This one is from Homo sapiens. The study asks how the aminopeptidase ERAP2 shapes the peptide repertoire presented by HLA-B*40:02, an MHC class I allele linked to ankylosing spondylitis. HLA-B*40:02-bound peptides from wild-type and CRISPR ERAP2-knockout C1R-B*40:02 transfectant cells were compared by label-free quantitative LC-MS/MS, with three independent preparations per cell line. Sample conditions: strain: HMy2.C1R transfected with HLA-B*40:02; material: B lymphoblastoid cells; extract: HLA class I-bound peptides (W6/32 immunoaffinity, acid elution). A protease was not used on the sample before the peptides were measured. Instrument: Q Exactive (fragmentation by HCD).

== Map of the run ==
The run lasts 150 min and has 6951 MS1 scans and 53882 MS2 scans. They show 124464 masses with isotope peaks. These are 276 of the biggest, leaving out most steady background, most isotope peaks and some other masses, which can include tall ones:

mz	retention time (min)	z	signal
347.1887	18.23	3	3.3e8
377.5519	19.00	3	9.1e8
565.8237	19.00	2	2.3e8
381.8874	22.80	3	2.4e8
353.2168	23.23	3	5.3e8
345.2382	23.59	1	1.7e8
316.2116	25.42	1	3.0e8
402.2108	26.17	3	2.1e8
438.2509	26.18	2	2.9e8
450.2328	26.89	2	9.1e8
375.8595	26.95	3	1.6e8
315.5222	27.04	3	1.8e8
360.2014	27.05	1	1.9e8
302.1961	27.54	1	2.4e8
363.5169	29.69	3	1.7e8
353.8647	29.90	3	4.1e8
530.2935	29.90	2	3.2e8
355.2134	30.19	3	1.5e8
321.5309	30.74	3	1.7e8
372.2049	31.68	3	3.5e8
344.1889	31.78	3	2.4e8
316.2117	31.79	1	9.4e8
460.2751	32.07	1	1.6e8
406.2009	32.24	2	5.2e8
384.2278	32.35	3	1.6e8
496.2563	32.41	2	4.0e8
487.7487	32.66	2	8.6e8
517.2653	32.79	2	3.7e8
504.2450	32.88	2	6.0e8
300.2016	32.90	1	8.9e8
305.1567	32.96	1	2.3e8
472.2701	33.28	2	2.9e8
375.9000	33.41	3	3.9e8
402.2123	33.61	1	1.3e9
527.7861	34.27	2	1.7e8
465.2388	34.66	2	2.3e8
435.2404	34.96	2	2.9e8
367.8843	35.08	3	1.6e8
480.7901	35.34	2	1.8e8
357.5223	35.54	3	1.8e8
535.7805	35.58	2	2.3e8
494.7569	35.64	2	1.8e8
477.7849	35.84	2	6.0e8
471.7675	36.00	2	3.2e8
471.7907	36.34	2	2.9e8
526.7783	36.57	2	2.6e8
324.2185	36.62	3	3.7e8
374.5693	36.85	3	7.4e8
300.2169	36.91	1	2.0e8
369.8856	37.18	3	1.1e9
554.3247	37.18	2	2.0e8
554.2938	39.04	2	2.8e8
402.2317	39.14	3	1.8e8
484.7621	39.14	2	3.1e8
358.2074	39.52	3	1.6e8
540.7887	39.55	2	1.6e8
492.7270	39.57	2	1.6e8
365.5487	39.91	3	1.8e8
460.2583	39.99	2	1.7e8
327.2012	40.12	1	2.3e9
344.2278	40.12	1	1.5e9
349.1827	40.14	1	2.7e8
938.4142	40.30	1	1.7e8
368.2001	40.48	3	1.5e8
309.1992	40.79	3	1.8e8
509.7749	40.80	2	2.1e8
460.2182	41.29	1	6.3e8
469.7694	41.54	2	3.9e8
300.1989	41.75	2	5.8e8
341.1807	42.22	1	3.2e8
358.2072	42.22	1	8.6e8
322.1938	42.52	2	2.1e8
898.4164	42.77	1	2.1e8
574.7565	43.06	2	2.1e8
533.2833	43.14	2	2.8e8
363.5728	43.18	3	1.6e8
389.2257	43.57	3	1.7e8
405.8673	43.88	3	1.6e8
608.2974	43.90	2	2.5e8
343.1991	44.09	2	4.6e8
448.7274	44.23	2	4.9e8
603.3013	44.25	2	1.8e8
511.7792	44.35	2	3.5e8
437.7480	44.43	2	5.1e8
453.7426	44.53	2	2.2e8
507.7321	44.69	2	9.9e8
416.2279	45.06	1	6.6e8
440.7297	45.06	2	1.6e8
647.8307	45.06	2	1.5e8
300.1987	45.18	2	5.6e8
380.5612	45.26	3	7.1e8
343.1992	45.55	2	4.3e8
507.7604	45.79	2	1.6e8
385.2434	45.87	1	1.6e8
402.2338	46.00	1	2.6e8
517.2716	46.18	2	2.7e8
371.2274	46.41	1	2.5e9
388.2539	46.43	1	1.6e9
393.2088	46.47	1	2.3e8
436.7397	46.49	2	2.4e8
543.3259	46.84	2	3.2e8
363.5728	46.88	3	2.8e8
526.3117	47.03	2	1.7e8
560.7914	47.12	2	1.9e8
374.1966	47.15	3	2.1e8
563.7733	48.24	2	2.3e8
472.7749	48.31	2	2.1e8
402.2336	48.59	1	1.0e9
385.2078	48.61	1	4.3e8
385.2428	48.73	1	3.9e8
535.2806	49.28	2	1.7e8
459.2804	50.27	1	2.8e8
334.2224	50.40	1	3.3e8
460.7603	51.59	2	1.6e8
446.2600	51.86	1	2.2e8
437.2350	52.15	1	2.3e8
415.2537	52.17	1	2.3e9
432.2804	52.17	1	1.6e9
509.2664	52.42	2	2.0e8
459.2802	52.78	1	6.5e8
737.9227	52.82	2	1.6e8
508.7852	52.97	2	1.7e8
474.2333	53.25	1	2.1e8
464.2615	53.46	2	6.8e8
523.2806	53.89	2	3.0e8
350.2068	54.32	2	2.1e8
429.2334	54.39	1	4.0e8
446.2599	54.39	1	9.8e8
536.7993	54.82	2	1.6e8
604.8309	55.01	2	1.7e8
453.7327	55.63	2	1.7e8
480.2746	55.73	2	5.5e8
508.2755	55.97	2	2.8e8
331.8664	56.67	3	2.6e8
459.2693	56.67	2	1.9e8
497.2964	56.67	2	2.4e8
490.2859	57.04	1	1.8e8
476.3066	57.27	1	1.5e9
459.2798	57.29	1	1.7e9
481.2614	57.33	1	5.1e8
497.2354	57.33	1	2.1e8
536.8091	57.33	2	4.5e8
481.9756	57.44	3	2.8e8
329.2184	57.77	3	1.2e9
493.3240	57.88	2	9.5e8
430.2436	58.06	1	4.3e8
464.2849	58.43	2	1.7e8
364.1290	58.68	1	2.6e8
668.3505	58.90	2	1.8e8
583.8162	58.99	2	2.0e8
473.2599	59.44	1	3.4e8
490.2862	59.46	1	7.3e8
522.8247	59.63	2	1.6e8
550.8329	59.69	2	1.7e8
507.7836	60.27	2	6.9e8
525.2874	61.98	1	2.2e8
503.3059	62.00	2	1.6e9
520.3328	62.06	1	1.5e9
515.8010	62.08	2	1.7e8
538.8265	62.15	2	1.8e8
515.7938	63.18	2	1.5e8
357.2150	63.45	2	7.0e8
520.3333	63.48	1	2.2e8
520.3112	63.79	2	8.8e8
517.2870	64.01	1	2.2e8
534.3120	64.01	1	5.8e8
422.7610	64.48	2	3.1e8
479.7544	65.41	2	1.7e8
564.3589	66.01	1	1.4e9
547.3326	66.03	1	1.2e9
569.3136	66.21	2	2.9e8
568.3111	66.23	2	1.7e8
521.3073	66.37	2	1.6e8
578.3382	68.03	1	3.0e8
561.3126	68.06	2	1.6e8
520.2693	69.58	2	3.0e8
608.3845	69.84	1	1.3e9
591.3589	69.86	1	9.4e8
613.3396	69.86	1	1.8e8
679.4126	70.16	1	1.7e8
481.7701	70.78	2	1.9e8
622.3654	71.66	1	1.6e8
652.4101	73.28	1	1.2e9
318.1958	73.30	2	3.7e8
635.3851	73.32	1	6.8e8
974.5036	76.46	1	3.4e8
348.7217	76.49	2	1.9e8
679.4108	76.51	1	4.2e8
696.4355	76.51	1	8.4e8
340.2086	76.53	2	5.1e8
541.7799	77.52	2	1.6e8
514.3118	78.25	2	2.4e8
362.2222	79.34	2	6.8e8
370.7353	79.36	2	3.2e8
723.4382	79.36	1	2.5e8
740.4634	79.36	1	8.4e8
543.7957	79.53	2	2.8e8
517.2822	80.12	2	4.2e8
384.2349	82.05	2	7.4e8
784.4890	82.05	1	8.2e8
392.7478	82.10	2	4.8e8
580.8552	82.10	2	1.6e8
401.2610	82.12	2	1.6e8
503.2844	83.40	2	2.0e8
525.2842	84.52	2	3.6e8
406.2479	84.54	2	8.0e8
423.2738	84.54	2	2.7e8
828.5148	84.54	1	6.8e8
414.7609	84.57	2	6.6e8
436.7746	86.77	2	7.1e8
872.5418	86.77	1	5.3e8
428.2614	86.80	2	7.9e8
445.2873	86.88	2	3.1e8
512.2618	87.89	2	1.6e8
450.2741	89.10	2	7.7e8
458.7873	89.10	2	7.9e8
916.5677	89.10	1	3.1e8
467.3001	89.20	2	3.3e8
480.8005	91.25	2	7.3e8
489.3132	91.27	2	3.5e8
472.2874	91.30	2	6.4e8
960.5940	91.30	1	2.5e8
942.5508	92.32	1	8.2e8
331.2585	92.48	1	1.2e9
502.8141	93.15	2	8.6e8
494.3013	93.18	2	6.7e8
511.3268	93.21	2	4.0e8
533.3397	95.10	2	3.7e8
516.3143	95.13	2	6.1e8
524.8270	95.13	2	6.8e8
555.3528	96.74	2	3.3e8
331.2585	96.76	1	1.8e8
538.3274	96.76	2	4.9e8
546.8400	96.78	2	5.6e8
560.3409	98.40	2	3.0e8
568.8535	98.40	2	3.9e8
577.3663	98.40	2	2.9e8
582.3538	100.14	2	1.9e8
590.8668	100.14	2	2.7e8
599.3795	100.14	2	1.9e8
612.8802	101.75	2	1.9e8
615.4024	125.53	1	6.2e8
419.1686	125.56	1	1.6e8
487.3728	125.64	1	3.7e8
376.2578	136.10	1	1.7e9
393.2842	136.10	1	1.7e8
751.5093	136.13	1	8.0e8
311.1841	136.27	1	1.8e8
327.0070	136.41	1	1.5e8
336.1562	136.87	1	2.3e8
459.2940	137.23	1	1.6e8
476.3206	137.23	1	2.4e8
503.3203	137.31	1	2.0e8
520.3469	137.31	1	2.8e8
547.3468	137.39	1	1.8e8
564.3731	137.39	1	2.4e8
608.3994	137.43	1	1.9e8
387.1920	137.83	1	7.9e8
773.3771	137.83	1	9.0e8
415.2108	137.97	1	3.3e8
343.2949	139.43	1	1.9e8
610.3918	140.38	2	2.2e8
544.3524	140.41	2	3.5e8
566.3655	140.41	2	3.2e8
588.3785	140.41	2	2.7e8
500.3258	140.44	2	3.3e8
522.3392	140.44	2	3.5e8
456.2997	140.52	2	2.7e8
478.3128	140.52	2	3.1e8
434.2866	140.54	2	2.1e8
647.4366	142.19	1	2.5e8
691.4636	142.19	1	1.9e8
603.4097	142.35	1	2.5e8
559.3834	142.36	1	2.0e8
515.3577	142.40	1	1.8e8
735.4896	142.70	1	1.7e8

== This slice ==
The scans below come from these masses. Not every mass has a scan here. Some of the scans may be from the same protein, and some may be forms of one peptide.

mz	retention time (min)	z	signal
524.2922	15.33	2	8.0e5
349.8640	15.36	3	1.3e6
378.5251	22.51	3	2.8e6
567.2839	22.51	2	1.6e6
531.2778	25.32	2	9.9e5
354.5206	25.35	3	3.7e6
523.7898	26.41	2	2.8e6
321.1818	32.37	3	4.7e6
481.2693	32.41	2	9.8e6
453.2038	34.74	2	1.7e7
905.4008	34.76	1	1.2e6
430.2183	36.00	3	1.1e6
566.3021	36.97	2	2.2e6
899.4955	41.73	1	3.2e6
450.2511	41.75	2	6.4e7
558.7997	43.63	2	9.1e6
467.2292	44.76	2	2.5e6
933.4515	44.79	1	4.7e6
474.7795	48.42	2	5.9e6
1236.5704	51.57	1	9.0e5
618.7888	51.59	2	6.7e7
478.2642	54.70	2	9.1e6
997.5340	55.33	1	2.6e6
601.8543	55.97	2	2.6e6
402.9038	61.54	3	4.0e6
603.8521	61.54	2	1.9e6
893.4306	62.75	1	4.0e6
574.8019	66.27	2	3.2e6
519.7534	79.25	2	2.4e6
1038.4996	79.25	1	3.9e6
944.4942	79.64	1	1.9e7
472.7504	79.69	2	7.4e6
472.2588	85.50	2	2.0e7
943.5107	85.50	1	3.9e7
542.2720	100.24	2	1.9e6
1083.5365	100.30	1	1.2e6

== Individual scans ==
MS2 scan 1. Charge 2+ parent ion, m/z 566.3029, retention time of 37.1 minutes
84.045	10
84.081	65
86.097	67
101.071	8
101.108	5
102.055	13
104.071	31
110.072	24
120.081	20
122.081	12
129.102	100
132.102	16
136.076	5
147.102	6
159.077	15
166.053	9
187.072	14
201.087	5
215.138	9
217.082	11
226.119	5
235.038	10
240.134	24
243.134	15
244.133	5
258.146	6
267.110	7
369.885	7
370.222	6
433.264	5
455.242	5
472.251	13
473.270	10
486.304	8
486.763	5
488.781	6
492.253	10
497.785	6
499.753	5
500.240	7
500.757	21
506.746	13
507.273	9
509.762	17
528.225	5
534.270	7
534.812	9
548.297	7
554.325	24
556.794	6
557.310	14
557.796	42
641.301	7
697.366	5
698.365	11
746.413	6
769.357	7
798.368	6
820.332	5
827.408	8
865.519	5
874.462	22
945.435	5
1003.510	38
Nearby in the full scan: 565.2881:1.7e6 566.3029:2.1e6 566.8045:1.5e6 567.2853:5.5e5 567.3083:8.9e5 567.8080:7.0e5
Peptide: KEQERISEL (almost certain, 99%)
Fragment matches:
132.102  y1
746.413  y6
874.462  y7
1003.510  y8
258.146  b2
500.757  b8²⁺
243.134  y2-H2O
240.134  b2-H2O
101.108  a1
557.796  parent-NH3²⁺
84.045  imm E-H2O
84.081  imm K-NH3
86.097  imm L/I
101.071  imm Q
102.055  imm E

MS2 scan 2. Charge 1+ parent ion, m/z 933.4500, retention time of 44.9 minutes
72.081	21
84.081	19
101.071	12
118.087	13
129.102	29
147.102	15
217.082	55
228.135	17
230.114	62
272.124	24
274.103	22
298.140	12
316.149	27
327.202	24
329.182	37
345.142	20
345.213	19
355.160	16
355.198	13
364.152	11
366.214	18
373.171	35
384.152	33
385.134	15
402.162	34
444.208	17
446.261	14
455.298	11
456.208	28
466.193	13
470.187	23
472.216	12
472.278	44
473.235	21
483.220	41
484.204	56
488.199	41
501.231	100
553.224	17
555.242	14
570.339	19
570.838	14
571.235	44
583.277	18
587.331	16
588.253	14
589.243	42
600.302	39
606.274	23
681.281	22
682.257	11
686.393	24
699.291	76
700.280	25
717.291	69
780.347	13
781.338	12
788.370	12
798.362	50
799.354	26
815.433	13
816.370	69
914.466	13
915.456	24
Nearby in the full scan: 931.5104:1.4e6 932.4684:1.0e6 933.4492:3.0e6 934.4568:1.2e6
Peptide: SEVGDTQVV (almost certain, 99%)
Fragment matches:
118.087  y1
345.213  y3
446.261  y4
217.082  b2
316.149  b3
373.171  b4
488.199  b5
589.243  b6
816.370  b8
327.202  y3-H2O
600.302  y6-H2O
355.160  b4-H2O
470.187  b5-H2O
571.235  b6-H2O
699.291  b7-H2O
700.280  b7-NH3
798.362  b8-H2O
799.354  b8-NH3
228.135  internal-QV
230.114  internal-TQ
272.124  internal-VGD
274.103  internal-GDT
329.182  internal-TQV
345.142  internal-DTQ
402.162  internal-GDTQ
444.208  internal-DTQV
72.081  imm V
101.071  imm Q

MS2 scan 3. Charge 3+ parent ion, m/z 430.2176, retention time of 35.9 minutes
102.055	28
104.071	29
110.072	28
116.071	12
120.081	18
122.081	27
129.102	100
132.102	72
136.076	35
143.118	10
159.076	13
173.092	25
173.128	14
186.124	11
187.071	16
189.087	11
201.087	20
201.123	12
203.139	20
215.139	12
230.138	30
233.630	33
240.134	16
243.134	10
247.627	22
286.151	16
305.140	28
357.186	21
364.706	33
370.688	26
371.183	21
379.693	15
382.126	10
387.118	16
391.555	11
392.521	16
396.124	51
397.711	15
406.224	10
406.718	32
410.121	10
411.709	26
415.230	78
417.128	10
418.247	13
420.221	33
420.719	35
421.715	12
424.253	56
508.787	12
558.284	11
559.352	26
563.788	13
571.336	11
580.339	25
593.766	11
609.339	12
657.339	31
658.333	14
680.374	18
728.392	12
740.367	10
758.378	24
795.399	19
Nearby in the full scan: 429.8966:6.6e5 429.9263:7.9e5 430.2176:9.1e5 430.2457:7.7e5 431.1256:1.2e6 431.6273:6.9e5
Peptide: REAHDAFRSSL (highly likely, 95%)
Fragment matches:
132.102  y1
609.339  y5
680.374  y6
795.399  y7
286.151  b2
357.186  b3
247.627  b4²⁺
305.140  b5²⁺
201.123  y2-H2O
102.055  imm E
110.072  imm H
120.081  imm F

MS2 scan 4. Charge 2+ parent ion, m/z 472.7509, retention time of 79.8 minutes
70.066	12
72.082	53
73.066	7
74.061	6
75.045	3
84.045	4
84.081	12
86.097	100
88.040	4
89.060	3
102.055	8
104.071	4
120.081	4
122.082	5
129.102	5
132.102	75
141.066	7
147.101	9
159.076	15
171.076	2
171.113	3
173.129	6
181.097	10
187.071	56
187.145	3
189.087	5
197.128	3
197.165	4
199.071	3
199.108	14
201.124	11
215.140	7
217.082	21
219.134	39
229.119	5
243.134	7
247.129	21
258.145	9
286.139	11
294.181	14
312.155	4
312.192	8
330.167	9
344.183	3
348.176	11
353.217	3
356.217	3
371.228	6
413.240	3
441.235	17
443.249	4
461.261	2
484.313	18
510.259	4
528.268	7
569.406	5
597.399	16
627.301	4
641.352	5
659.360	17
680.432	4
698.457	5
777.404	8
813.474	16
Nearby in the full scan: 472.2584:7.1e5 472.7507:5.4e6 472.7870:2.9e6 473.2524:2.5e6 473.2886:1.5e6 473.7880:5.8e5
Peptide: GEVPTIESL (almost certain, 99%)
Fragment matches:
132.102  y1
219.134  y2
348.176  y3
461.261  y4
659.360  y6
187.071  b2
286.139  b3
201.124  y2-H2O
330.167  y3-H2O
443.249  y4-H2O
641.352  y6-H2O
159.076  a2
258.145  a3
171.113  internal-PT-CO
181.097  internal-PT-H2O
187.145  internal-TI-CO
189.087  internal-ES-CO
197.128  internal-VP
199.071  internal-ES-H2O
199.108  internal-PT
215.140  internal-TI
217.082  internal-ES
229.119  internal-EV
243.134  internal-IE
294.181  internal-PTI-H2O
312.192  internal-PTI
344.183  internal-TIE
441.235  internal-PTIE
528.268  internal-PTIES
70.066  imm P
72.082  imm V
74.061  imm T
84.045  imm E-H2O
86.097  imm L/I
102.055  imm E
Probable co-eluting peptide: KELLITDL/2 at m/z 472.79, with y2 247.129, b3 371.228, b4 484.313, b5 597.399, b7 813.474

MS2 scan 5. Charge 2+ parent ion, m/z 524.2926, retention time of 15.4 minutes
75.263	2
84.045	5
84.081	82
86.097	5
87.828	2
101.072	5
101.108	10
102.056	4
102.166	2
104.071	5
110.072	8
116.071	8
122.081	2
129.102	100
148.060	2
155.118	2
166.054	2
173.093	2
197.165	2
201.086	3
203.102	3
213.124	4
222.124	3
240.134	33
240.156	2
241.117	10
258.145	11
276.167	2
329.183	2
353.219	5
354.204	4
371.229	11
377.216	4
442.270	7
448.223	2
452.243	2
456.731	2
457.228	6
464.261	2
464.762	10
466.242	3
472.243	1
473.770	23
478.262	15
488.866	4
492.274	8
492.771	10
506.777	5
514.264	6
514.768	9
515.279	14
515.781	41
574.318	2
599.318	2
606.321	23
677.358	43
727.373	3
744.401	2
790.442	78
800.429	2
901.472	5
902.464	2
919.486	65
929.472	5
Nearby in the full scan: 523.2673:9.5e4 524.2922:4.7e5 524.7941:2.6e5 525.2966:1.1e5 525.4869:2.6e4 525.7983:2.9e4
Peptide: KELAQTTRT (almost certain, 99%)
Fragment matches:
276.167  y2
377.216  y3
478.262  y4
606.321  y5
677.358  y6
790.442  y7
919.486  y8
258.145  b2
371.229  b3
442.270  b4
464.762  b8²⁺
102.056  y1-H2O
901.472  y8-H2O
902.464  y8-NH3
240.134  b2-H2O
241.117  b2-NH3
353.219  b3-H2O
354.204  b3-NH3
213.124  b4-NH3²⁺
101.108  a1
515.781  parent-NH3²⁺
203.102  internal-TT
84.045  imm E-H2O
84.081  imm K-NH3
86.097  imm L/I
101.072  imm Q

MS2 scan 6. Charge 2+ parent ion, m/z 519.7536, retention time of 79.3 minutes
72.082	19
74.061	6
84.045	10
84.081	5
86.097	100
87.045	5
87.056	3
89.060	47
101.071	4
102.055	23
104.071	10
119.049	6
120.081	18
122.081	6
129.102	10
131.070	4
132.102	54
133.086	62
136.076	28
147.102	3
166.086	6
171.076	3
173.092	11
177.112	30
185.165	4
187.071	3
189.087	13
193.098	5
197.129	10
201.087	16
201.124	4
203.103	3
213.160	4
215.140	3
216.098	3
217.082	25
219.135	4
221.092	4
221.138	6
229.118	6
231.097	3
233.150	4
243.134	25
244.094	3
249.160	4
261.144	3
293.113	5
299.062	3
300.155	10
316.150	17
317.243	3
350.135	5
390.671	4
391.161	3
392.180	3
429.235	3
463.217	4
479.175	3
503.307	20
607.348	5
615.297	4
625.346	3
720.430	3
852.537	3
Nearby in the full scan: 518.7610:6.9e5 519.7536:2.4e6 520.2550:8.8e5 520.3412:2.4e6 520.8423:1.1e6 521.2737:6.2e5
Peptide: SEVIEGYEI (almost certain, 99%)
Fragment matches:
132.102  y1
261.144  y2
217.082  b2
316.150  b3
429.235  b4
615.297  b6
243.134  y2-H2O
463.217  y4-H2O
189.087  a2
185.165  internal-VI-CO
187.071  internal-EG
193.098  internal-GY-CO
201.124  internal-EV-CO
213.160  internal-VI
221.092  internal-GY
229.118  internal-EV
293.113  internal-YE
300.155  internal-IEG
350.135  internal-EGY
479.175  internal-EGYE
72.082  imm V
84.045  imm E-H2O
86.097  imm L/I
102.055  imm E
136.076  imm Y

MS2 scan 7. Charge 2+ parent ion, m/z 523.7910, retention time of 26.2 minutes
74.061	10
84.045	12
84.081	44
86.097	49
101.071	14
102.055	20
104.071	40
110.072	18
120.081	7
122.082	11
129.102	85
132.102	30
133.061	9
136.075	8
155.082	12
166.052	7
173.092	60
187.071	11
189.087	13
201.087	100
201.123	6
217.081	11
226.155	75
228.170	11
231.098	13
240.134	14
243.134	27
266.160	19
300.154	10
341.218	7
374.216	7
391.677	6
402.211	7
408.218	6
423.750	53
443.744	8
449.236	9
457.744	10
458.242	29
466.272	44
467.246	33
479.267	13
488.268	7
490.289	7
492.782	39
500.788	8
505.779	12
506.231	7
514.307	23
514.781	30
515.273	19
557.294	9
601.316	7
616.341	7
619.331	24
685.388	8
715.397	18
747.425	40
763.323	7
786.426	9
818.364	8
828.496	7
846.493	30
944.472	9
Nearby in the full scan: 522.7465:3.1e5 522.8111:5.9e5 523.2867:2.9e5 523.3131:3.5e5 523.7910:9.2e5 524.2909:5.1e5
Peptide: AEVKEKTEL (almost certain, 99%)
Fragment matches:
132.102  y1
490.289  y4
619.331  y5
747.425  y6
374.216  y6²⁺
846.493  y7
423.750  y7²⁺
488.268  y8²⁺
201.087  b2
300.154  b3
557.294  b5
685.388  b6
458.242  b8²⁺
243.134  y2-H2O
601.316  y5-H2O
479.267  y8-H2O²⁺
449.236  b8-H2O²⁺
173.092  a2
514.781  parent-H2O²⁺
515.273  parent-NH3²⁺
228.170  internal-VK
231.098  internal-TE
74.061  imm T
84.045  imm E-H2O
84.081  imm K-NH3
86.097  imm L/I
102.055  imm E

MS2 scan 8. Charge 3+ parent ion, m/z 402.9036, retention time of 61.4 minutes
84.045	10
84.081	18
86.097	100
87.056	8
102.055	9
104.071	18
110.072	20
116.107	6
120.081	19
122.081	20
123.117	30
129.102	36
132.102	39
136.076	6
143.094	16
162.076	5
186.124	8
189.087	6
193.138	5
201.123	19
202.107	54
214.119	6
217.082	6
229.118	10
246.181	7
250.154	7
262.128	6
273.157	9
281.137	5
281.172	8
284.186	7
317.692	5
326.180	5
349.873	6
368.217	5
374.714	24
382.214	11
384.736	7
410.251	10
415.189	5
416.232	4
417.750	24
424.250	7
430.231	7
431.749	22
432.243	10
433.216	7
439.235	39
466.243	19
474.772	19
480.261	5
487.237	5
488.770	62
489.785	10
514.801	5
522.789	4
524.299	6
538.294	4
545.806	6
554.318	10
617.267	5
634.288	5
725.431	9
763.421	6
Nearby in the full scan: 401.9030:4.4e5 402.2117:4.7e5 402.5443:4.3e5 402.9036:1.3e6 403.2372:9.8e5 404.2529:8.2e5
Peptide: VEIRNLHNVL (almost certain, 99%)
Fragment matches:
132.102  y1
554.318  y9²⁺
229.118  b2
725.431  b6
431.749  b7²⁺
488.770  b8²⁺
545.806  y9-NH3²⁺
480.261  b8-NH3²⁺
201.123  a2
84.045  imm E-H2O
86.097  imm L/I
87.056  imm N
102.055  imm E
110.072  imm H

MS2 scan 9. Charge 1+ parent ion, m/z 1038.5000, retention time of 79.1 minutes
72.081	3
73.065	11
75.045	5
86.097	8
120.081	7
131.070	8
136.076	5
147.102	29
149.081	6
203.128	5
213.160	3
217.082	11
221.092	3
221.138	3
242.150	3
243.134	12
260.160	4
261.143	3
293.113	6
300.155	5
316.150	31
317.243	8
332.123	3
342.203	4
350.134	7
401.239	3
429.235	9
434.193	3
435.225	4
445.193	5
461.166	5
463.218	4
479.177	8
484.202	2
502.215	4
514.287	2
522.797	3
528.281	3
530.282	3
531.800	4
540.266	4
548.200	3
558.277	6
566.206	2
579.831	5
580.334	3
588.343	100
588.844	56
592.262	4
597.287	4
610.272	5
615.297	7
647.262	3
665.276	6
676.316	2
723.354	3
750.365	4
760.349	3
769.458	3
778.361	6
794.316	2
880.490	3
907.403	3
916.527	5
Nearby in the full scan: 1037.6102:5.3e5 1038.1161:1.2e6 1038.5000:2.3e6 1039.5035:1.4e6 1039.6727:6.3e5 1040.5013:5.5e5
Same neutral mass as scan 6, at another charge and at about the same time. Shared peaks include that scan's b2, b3, b4, b6 and y2.
Peptide: SEVIEGYEI (almost certain, 99%)
Fragment matches:
261.143  y2
610.272  y5
723.354  y6
217.082  b2
316.150  b3
429.235  b4
558.277  b5
615.297  b6
778.361  b7
907.403  b8
243.134  y2-H2O
463.218  y4-H2O
592.262  y5-H2O
540.266  b5-H2O
597.287  b6-H2O
760.349  b7-H2O
401.239  a4
530.282  a5
750.365  a7
300.155  internal-IEG
332.123  internal-EGY-H2O
342.203  internal-EVI
350.134  internal-EGY
479.177  internal-EGYE
72.081  imm V
86.097  imm L/I
136.076  imm Y

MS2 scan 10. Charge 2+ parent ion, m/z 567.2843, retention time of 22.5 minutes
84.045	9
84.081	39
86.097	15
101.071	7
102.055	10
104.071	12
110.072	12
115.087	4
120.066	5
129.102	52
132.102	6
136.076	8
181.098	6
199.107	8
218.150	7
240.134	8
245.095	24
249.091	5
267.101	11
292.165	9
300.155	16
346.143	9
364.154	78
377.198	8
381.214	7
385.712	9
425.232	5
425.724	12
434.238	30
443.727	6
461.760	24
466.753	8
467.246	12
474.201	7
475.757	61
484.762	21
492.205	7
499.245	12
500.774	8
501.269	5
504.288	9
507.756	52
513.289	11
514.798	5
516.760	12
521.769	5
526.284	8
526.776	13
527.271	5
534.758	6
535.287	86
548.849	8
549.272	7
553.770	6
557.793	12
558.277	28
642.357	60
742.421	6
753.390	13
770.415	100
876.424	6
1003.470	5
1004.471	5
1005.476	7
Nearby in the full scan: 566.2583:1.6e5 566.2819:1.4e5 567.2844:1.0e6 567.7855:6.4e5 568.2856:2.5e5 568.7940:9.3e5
Peptide: KERLDQPM(ox)T (almost certain, 99%)
Fragment matches:
120.066  y1
267.101  y2
364.154  y3
876.424  y7
1005.476  y8
642.357  b5
770.415  b6
385.712  b6²⁺
434.238  b7²⁺
507.756  b8²⁺
102.055  y1-H2O
249.091  y2-H2O
300.155  y3-CH4SO
346.143  y3-H2O
474.201  y4-H2O
240.134  b2-H2O
753.390  b6-NH3
377.198  b6-NH3²⁺
425.232  b7-H2O²⁺
425.724  b7-NH3²⁺
499.245  b8-NH3²⁺
742.421  a6
535.287  parent-CH4SO²⁺
558.277  parent-H2O²⁺
245.095  internal-PM(ox)
84.045  imm E-H2O
84.081  imm K-NH3
86.097  imm L/I
101.071  imm Q

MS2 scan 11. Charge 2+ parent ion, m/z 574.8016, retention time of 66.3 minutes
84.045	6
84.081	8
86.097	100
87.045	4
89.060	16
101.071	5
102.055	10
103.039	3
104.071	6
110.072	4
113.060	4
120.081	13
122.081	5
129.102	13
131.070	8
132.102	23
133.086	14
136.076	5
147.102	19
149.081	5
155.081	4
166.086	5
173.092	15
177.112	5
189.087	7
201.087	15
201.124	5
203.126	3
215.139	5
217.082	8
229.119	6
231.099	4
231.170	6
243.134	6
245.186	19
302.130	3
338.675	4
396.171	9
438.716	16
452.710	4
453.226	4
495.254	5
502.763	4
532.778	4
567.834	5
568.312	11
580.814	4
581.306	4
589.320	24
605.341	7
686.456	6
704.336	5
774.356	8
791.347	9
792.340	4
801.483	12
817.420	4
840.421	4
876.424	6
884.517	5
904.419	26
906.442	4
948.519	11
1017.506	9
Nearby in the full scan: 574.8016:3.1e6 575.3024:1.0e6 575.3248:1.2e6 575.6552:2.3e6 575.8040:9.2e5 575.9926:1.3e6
Peptide: AEM(ox)DARTILL (almost certain, 99%)
Fragment matches:
132.102  y1
245.186  y2
686.456  y6
801.483  y7
948.519  y8
201.087  b2
396.171  b7²⁺
904.419  b8
452.710  b8²⁺
1017.506  b9
884.517  y8-CH4SO
840.421  b8-CH4SO
173.092  a2
876.424  a8
215.139  internal-TI
84.045  imm E-H2O
86.097  imm L/I
102.055  imm E

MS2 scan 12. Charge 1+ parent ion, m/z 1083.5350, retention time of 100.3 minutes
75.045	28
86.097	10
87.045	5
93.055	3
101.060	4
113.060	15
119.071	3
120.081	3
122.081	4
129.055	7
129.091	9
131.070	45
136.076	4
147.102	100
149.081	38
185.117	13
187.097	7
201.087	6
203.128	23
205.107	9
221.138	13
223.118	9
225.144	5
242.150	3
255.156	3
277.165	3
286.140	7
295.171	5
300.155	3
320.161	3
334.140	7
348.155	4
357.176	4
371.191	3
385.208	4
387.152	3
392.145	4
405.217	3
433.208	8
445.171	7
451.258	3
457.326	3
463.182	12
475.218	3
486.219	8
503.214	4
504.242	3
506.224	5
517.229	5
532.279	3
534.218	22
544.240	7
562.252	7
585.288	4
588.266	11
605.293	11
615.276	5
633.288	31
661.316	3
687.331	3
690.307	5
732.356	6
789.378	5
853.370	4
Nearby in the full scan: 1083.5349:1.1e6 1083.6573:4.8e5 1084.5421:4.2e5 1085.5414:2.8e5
Peptide: AEFDAVVGYL (almost certain, 99%)
Fragment matches:
451.258  y4
201.087  b2
348.155  b3
463.182  b4
534.218  b5
633.288  b6
732.356  b7
789.378  b8
615.276  b6-H2O
320.161  a3
506.224  a5
605.293  a6
86.097  imm L/I
120.081  imm F
136.076  imm Y

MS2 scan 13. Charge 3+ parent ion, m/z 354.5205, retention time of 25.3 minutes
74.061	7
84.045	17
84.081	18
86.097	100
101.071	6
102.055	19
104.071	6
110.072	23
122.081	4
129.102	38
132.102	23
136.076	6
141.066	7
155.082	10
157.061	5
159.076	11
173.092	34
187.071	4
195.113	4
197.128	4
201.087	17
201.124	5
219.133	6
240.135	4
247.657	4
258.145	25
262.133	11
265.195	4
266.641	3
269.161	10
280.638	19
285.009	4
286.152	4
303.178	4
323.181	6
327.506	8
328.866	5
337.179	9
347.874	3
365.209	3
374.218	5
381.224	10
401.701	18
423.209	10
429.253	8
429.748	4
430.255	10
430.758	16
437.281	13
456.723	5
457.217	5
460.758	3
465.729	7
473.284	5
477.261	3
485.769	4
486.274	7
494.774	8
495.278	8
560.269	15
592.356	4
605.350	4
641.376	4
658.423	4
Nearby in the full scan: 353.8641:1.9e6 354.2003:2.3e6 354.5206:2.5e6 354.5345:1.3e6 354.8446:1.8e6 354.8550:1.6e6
Peptide: REHHIEQL (highly likely, 95%)
Fragment matches:
132.102  y1
286.152  b2
423.209  b3
560.269  b4
280.638  b4²⁺
337.179  b5²⁺
401.701  b6²⁺
465.729  b7²⁺
456.723  b7-H2O²⁺
457.217  b7-NH3²⁺
84.045  imm E-H2O
86.097  imm L/I
101.071  imm Q
102.055  imm E
110.072  imm H

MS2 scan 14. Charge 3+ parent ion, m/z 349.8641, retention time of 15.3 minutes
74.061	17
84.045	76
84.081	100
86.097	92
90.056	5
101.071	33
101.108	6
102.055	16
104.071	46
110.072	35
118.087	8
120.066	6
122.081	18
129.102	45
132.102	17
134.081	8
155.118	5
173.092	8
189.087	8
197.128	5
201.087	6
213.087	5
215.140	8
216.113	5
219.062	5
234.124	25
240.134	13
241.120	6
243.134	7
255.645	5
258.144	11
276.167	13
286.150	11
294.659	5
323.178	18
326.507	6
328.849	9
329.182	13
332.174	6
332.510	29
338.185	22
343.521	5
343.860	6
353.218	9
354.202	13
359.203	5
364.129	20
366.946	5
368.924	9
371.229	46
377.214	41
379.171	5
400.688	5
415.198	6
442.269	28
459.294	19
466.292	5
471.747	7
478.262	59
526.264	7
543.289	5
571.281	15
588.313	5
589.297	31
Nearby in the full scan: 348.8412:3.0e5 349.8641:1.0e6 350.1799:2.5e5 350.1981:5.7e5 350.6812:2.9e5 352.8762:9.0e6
The same neutral mass as scan 5, in a different charge state and at about the same time. Shared peaks include that scan's b2, b3, b4, y2, y3 and y4.
Peptide: KELAQTTRT (almost certain, 99%)
Fragment matches:
120.066  y1
276.167  y2
377.214  y3
478.262  y4
258.144  b2
371.229  b3
442.269  b4
102.055  y1-H2O
359.203  y3-H2O
588.313  y5-H2O
589.297  y5-NH3
294.659  y5-H2O²⁺
240.134  b2-H2O
241.120  b2-NH3
353.218  b3-H2O
354.202  b3-NH3
101.108  a1
343.860  parent-H2O³⁺
74.061  imm T
84.045  imm E-H2O
84.081  imm K-NH3
86.097  imm L/I
101.071  imm Q

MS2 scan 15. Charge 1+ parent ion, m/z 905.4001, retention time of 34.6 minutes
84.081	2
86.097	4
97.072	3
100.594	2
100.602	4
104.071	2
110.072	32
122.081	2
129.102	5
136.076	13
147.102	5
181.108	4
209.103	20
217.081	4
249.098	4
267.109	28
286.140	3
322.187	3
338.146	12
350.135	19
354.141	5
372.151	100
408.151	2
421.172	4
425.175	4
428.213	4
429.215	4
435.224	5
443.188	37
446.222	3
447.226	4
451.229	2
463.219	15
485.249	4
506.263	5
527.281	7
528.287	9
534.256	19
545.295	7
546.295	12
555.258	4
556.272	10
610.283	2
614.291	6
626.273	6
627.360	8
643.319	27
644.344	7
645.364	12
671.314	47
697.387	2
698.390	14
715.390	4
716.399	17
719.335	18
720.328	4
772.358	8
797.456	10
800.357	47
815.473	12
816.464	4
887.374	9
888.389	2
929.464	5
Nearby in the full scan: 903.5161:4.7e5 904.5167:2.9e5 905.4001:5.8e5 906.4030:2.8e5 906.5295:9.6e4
Peptide: ADYLAHES (almost certain, 99%)
Fragment matches:
372.151  y3
443.188  y4
556.272  y5
719.335  y6
350.135  b3
463.219  b4
534.256  b5
671.314  b6
800.357  b7
217.081  y2-H2O
354.141  y3-H2O
425.175  y4-H2O
435.224  a4
506.263  a5
643.319  a6
772.358  a7
181.108  internal-AH-CO
209.103  internal-AH
249.098  internal-HE-H2O
267.109  internal-HE
322.187  internal-LAH
338.146  internal-AHE
451.229  internal-LAHE
485.249  internal-YLAH
86.097  imm L/I
110.072  imm H
136.076  imm Y

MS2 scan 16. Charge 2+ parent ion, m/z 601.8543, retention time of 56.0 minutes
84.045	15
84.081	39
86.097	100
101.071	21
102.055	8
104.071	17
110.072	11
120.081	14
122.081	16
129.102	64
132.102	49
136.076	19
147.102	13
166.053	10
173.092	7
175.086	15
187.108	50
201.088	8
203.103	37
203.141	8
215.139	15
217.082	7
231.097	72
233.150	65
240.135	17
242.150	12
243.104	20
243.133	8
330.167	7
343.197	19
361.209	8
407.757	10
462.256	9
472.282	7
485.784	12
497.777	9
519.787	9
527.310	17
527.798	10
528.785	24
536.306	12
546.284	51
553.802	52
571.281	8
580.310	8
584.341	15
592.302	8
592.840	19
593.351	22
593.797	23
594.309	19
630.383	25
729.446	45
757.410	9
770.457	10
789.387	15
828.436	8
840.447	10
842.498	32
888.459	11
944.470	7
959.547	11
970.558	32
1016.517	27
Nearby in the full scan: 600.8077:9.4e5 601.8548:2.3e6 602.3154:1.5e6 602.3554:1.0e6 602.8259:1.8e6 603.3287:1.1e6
Peptide: KEKTELLQTL (highly likely, 90%)
Fragment matches:
132.102  y1
233.150  y2
361.209  y3
842.498  b7
970.558  b8
485.784  b8²⁺
536.306  b9²⁺
215.139  y2-H2O
343.197  y3-H2O
240.135  b2-H2O
527.798  b9-NH3²⁺
84.045  imm E-H2O
84.081  imm K-NH3
86.097  imm L/I
101.071  imm Q
102.055  imm E

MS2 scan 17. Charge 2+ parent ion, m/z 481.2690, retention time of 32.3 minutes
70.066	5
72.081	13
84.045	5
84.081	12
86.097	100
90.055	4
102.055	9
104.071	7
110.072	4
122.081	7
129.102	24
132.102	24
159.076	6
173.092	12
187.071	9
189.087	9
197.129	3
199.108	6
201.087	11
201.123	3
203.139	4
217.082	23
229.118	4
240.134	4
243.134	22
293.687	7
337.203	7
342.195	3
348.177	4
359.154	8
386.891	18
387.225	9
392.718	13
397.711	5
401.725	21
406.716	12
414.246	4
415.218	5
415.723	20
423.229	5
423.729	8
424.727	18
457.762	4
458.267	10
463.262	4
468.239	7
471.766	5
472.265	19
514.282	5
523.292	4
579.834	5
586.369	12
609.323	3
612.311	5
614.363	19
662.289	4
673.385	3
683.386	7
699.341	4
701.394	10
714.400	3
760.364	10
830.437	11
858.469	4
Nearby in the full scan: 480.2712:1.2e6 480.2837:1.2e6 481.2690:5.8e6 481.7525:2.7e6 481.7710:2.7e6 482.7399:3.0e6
Peptide: REKSISEL (highly likely, 90%)
Fragment matches:
132.102  y1
348.177  y3
414.246  b3
614.363  b5
701.394  b6
830.437  b7
415.723  b7²⁺
243.134  y2-H2O
683.386  b6-H2O
342.195  b6-H2O²⁺
406.716  b7-H2O²⁺
586.369  a5
472.265  parent-H2O²⁺
84.045  imm E-H2O
84.081  imm K-NH3
86.097  imm L/I
102.055  imm E

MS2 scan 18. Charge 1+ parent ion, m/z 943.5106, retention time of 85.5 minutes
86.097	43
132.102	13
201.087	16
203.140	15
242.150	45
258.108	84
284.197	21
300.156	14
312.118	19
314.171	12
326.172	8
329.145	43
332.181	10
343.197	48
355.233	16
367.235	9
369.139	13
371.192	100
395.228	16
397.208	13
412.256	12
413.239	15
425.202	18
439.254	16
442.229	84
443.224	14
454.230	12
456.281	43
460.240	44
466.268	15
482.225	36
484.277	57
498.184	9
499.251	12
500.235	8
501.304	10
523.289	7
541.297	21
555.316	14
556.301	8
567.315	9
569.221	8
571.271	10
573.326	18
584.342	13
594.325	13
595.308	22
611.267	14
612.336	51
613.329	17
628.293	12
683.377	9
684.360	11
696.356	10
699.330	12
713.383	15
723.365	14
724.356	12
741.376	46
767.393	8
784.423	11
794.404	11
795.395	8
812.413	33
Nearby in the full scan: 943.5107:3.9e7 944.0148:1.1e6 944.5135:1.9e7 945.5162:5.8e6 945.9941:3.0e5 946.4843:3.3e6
Peptide: AEGLLQEAL (almost certain, 99%)
Fragment matches:
132.102  y1
203.140  y2
332.181  y3
460.240  y4
573.326  y5
201.087  b2
258.108  b3
371.192  b4
484.277  b5
612.336  b6
741.376  b7
812.413  b8
314.171  y3-H2O
442.229  y4-H2O
555.316  y5-H2O
556.301  y5-NH3
466.268  b5-H2O
594.325  b6-H2O
595.308  b6-NH3
723.365  b7-H2O
724.356  b7-NH3
794.404  b8-H2O
795.395  b8-NH3
343.197  a4
456.281  a5
584.342  a6
713.383  a7
784.423  a8
242.150  internal-LQ
284.197  internal-GLL
300.156  internal-EGL
329.145  internal-QEA
355.233  internal-LLQ
412.256  internal-GLLQ
413.239  internal-EGLL
86.097  imm L/I

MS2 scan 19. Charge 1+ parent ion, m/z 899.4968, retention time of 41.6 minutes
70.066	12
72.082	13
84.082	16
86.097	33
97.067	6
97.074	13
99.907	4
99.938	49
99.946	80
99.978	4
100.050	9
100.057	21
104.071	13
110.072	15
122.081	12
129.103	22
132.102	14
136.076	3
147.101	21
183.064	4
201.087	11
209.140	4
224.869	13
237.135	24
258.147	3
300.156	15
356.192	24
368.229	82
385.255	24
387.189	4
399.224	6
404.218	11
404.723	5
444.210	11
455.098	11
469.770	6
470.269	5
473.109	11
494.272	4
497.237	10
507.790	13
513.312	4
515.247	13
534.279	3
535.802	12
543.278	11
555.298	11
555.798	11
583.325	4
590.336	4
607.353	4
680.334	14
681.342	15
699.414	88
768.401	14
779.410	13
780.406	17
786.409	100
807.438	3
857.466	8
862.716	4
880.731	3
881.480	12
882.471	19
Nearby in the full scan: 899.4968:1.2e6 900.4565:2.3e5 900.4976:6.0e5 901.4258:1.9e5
Peptide: AEVSQPRL (almost certain, 98%)
Fragment matches:
132.102  y1
385.255  y3
513.312  y4
699.414  y6
201.087  b2
300.156  b3
387.189  b4
515.247  b5
768.401  b7
583.325  y5-NH3
497.237  b5-H2O
881.480  parent-H2O
882.471  parent-NH3
444.210  internal-EVSQ
70.066  imm P
72.082  imm V
86.097  imm L/I

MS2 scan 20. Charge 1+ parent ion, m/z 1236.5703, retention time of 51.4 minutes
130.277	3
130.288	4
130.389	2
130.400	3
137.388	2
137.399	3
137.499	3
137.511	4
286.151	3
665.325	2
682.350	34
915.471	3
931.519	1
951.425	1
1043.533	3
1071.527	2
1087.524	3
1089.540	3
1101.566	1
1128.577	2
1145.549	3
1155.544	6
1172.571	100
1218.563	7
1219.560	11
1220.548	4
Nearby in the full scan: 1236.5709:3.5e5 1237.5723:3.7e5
Peptide: REPALDGGFQM(ox) (highly likely, 90%)
Fragment matches:
951.425  y9
286.151  b2
682.350  b6
1071.527  b10
665.325  b6-NH3
1043.533  a10
1172.571  parent-CH4SO
1218.563  parent-H2O
1219.560  parent-NH3

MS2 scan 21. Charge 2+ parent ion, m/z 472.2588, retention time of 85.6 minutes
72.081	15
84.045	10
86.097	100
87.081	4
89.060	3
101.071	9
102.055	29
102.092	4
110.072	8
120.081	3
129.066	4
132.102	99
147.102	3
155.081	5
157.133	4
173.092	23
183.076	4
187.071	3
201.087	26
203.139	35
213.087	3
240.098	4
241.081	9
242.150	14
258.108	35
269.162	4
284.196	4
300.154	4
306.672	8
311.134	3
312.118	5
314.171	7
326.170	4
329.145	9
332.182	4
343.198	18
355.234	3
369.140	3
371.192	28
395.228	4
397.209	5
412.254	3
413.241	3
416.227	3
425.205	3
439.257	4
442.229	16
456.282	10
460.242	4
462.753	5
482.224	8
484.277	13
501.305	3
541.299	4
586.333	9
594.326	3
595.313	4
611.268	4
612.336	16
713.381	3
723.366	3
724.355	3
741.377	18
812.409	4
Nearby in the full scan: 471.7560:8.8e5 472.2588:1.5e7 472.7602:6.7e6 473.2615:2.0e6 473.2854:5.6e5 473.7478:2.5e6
Same neutral mass as scan 18, at another charge and at about the same time. The peaks in common include scan 18's b5, b6, b7, b8, y1, y2, y3 and y4.
Peptide: AEGLLQEAL (almost certain, 98%)
Fragment matches:
132.102  y1
203.139  y2
332.182  y3
460.242  y4
201.087  b2
258.108  b3
371.192  b4
484.277  b5
612.336  b6
741.377  b7
812.409  b8
314.171  y3-H2O
442.229  y4-H2O
183.076  b2-H2O
240.098  b3-H2O
594.326  b6-H2O
595.313  b6-NH3
723.366  b7-H2O
724.355  b7-NH3
173.092  a2
343.198  a4
456.282  a5
713.381  a7
187.071  internal-EG
242.150  internal-LQ
284.196  internal-GLL
300.154  internal-EGL
311.134  internal-QEA-H2O
329.145  internal-QEA
355.234  internal-LLQ
412.254  internal-GLLQ
413.241  internal-EGLL
84.045  imm E-H2O
86.097  imm L/I
101.071  imm Q
102.055  imm E

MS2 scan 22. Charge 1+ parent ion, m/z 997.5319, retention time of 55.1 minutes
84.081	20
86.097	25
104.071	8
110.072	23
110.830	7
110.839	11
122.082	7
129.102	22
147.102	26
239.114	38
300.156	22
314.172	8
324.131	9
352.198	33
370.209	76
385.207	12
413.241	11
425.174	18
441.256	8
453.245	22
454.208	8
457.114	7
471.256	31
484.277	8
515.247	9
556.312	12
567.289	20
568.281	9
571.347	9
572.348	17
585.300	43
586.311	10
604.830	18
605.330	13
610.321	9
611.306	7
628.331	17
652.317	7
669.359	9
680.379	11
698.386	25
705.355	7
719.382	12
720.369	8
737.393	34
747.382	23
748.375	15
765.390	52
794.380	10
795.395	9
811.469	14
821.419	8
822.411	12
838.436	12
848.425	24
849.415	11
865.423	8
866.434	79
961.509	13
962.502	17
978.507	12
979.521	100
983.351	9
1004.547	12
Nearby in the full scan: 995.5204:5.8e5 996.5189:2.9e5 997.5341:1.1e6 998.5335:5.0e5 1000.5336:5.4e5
Peptide: GEIINTHTL (almost certain, 99%)
Fragment matches:
370.209  y3
471.256  y4
585.300  y5
698.386  y6
811.469  y7
300.156  b3
413.241  b4
628.331  b6
765.390  b7
866.434  b8
352.198  y3-H2O
453.245  y4-H2O
567.289  y5-H2O
680.379  y6-H2O
610.321  b6-H2O
611.306  b6-NH3
747.382  b7-H2O
848.425  b8-H2O
849.415  b8-NH3
737.393  a7
979.521  parent-H2O
239.114  internal-TH
454.208  internal-NTHT
86.097  imm L/I
110.072  imm H

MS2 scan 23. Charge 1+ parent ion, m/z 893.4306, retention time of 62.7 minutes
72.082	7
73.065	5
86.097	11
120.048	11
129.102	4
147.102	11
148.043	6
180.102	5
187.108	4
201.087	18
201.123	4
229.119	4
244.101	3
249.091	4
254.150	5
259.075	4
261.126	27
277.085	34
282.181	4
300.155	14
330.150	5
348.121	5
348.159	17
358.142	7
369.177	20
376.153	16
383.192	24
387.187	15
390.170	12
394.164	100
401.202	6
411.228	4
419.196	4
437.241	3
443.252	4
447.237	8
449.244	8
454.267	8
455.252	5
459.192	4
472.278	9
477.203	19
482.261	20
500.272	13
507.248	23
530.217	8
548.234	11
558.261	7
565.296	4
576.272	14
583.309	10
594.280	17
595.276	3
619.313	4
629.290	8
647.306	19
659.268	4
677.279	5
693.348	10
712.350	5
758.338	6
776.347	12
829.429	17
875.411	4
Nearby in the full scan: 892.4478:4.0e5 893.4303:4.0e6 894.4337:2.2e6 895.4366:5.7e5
Peptide: AEVSLM(ox)EV (almost certain, 99%)
Fragment matches:
394.164  y3
507.248  y4
594.280  y5
693.348  y6
201.087  b2
300.155  b3
387.187  b4
500.272  b5
647.306  b6
776.347  b7
229.119  y2-H2O
376.153  y3-H2O
443.252  y4-CH4SO
576.272  y5-H2O
369.177  b4-H2O
482.261  b5-H2O
583.309  b6-CH4SO
629.290  b6-H2O
712.350  b7-CH4SO
758.338  b7-H2O
472.278  a5
619.313  a6
829.429  parent-CH4SO
875.411  parent-H2O
187.108  internal-VS
201.123  internal-SL
249.091  internal-M(ox)E-CO
259.075  internal-M(ox)E-H2O
261.126  internal-LM(ox)
277.085  internal-M(ox)E
330.150  internal-SLM(ox)-H2O
348.159  internal-SLM(ox)
390.170  internal-LM(ox)E
477.203  internal-SLM(ox)E
72.082  imm V
86.097  imm L/I

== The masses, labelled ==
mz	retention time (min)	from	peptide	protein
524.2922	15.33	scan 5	KELAQTTRT	CCT8
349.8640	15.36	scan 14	KELAQTTRT	CCT8
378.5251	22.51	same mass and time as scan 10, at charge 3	KERLDQPM(ox)T	UBA1
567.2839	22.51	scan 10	KERLDQPM(ox)T	UBA1
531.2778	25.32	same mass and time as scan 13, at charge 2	REHHIEQL	CENPF
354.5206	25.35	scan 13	REHHIEQL	CENPF
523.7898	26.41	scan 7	AEVKEKTEL	CENPF
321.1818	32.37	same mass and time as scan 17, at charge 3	REKSISEL	CENPF
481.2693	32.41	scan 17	REKSISEL	CENPF
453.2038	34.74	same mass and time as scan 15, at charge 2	ADYLAHES	COPE
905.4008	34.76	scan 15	ADYLAHES	COPE
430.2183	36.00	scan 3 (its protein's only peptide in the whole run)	REAHDAFRSSL	SPTAN1 (rests on one peptide)
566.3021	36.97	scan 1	KEQERISEL	CENPF
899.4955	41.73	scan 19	AEVSQPRL	UBA1
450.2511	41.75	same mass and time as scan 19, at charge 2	AEVSQPRL	UBA1
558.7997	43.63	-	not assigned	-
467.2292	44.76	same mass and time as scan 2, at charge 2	SEVGDTQVV	CCT8
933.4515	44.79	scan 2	SEVGDTQVV	CCT8
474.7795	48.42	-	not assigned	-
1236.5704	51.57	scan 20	REPALDGGFQM(ox)	EID1
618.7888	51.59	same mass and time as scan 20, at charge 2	REPALDGGFQM(ox)	EID1
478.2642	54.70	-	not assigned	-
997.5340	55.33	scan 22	GEIINTHTL	IQGAP1
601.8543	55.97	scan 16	KEKTELLQTL	CENPF
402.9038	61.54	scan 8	VEIRNLHNVL	CENPF
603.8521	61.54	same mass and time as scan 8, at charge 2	VEIRNLHNVL	CENPF
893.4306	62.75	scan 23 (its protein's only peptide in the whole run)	AEVSLM(ox)EV	SSRP1 (rests on one peptide)
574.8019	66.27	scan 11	AEM(ox)DARTILL	IQGAP1
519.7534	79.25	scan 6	SEVIEGYEI	CCT8
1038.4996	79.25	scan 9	SEVIEGYEI	CCT8
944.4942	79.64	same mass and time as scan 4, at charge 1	GEVPTIESL	IQGAP1
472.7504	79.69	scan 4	GEVPTIESL	IQGAP1
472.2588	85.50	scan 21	AEGLLQEAL	COPE
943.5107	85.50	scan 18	AEGLLQEAL	COPE
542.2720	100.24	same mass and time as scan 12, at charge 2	AEFDAVVGYL	ARL2BP
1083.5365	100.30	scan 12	AEFDAVVGYL	ARL2BP

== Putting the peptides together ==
- Scans 1, 7, 8, 13, 16 and 17: 6 peptides of Centromere protein F (CENPF, P49454). These scans cover residues 577-584, 677-686, 1007-1014, 2007-2019 and 2403-2411 of its 3114 residues.
- Scans 2, 5, 6, 9 and 14: 3 peptides of T-complex protein 1 subunit theta (CCT8, P50990). These scans cover residues 37-45, 126-134 and 353-361 of its 548 residues.
- Scans 4, 11 and 22: 3 peptides of Ras GTPase-activating-like protein IQGAP1 (IQGAP1, P46940). These scans cover residues 1300-1308, 1332-1340 and 1377-1386 of its 1657 residues.
- Scans 10 and 19: 2 peptides of Ubiquitin-like modifier-activating enzyme 1 (UBA1, P22314). These scans cover residues 128-135 and 1008-1016 of its 1058 residues.
- Scans 15, 18 and 21: 2 peptides of Coatomer subunit epsilon (COPE, O14579). These scans cover residues 88-95 and 235-243 of its 308 residues.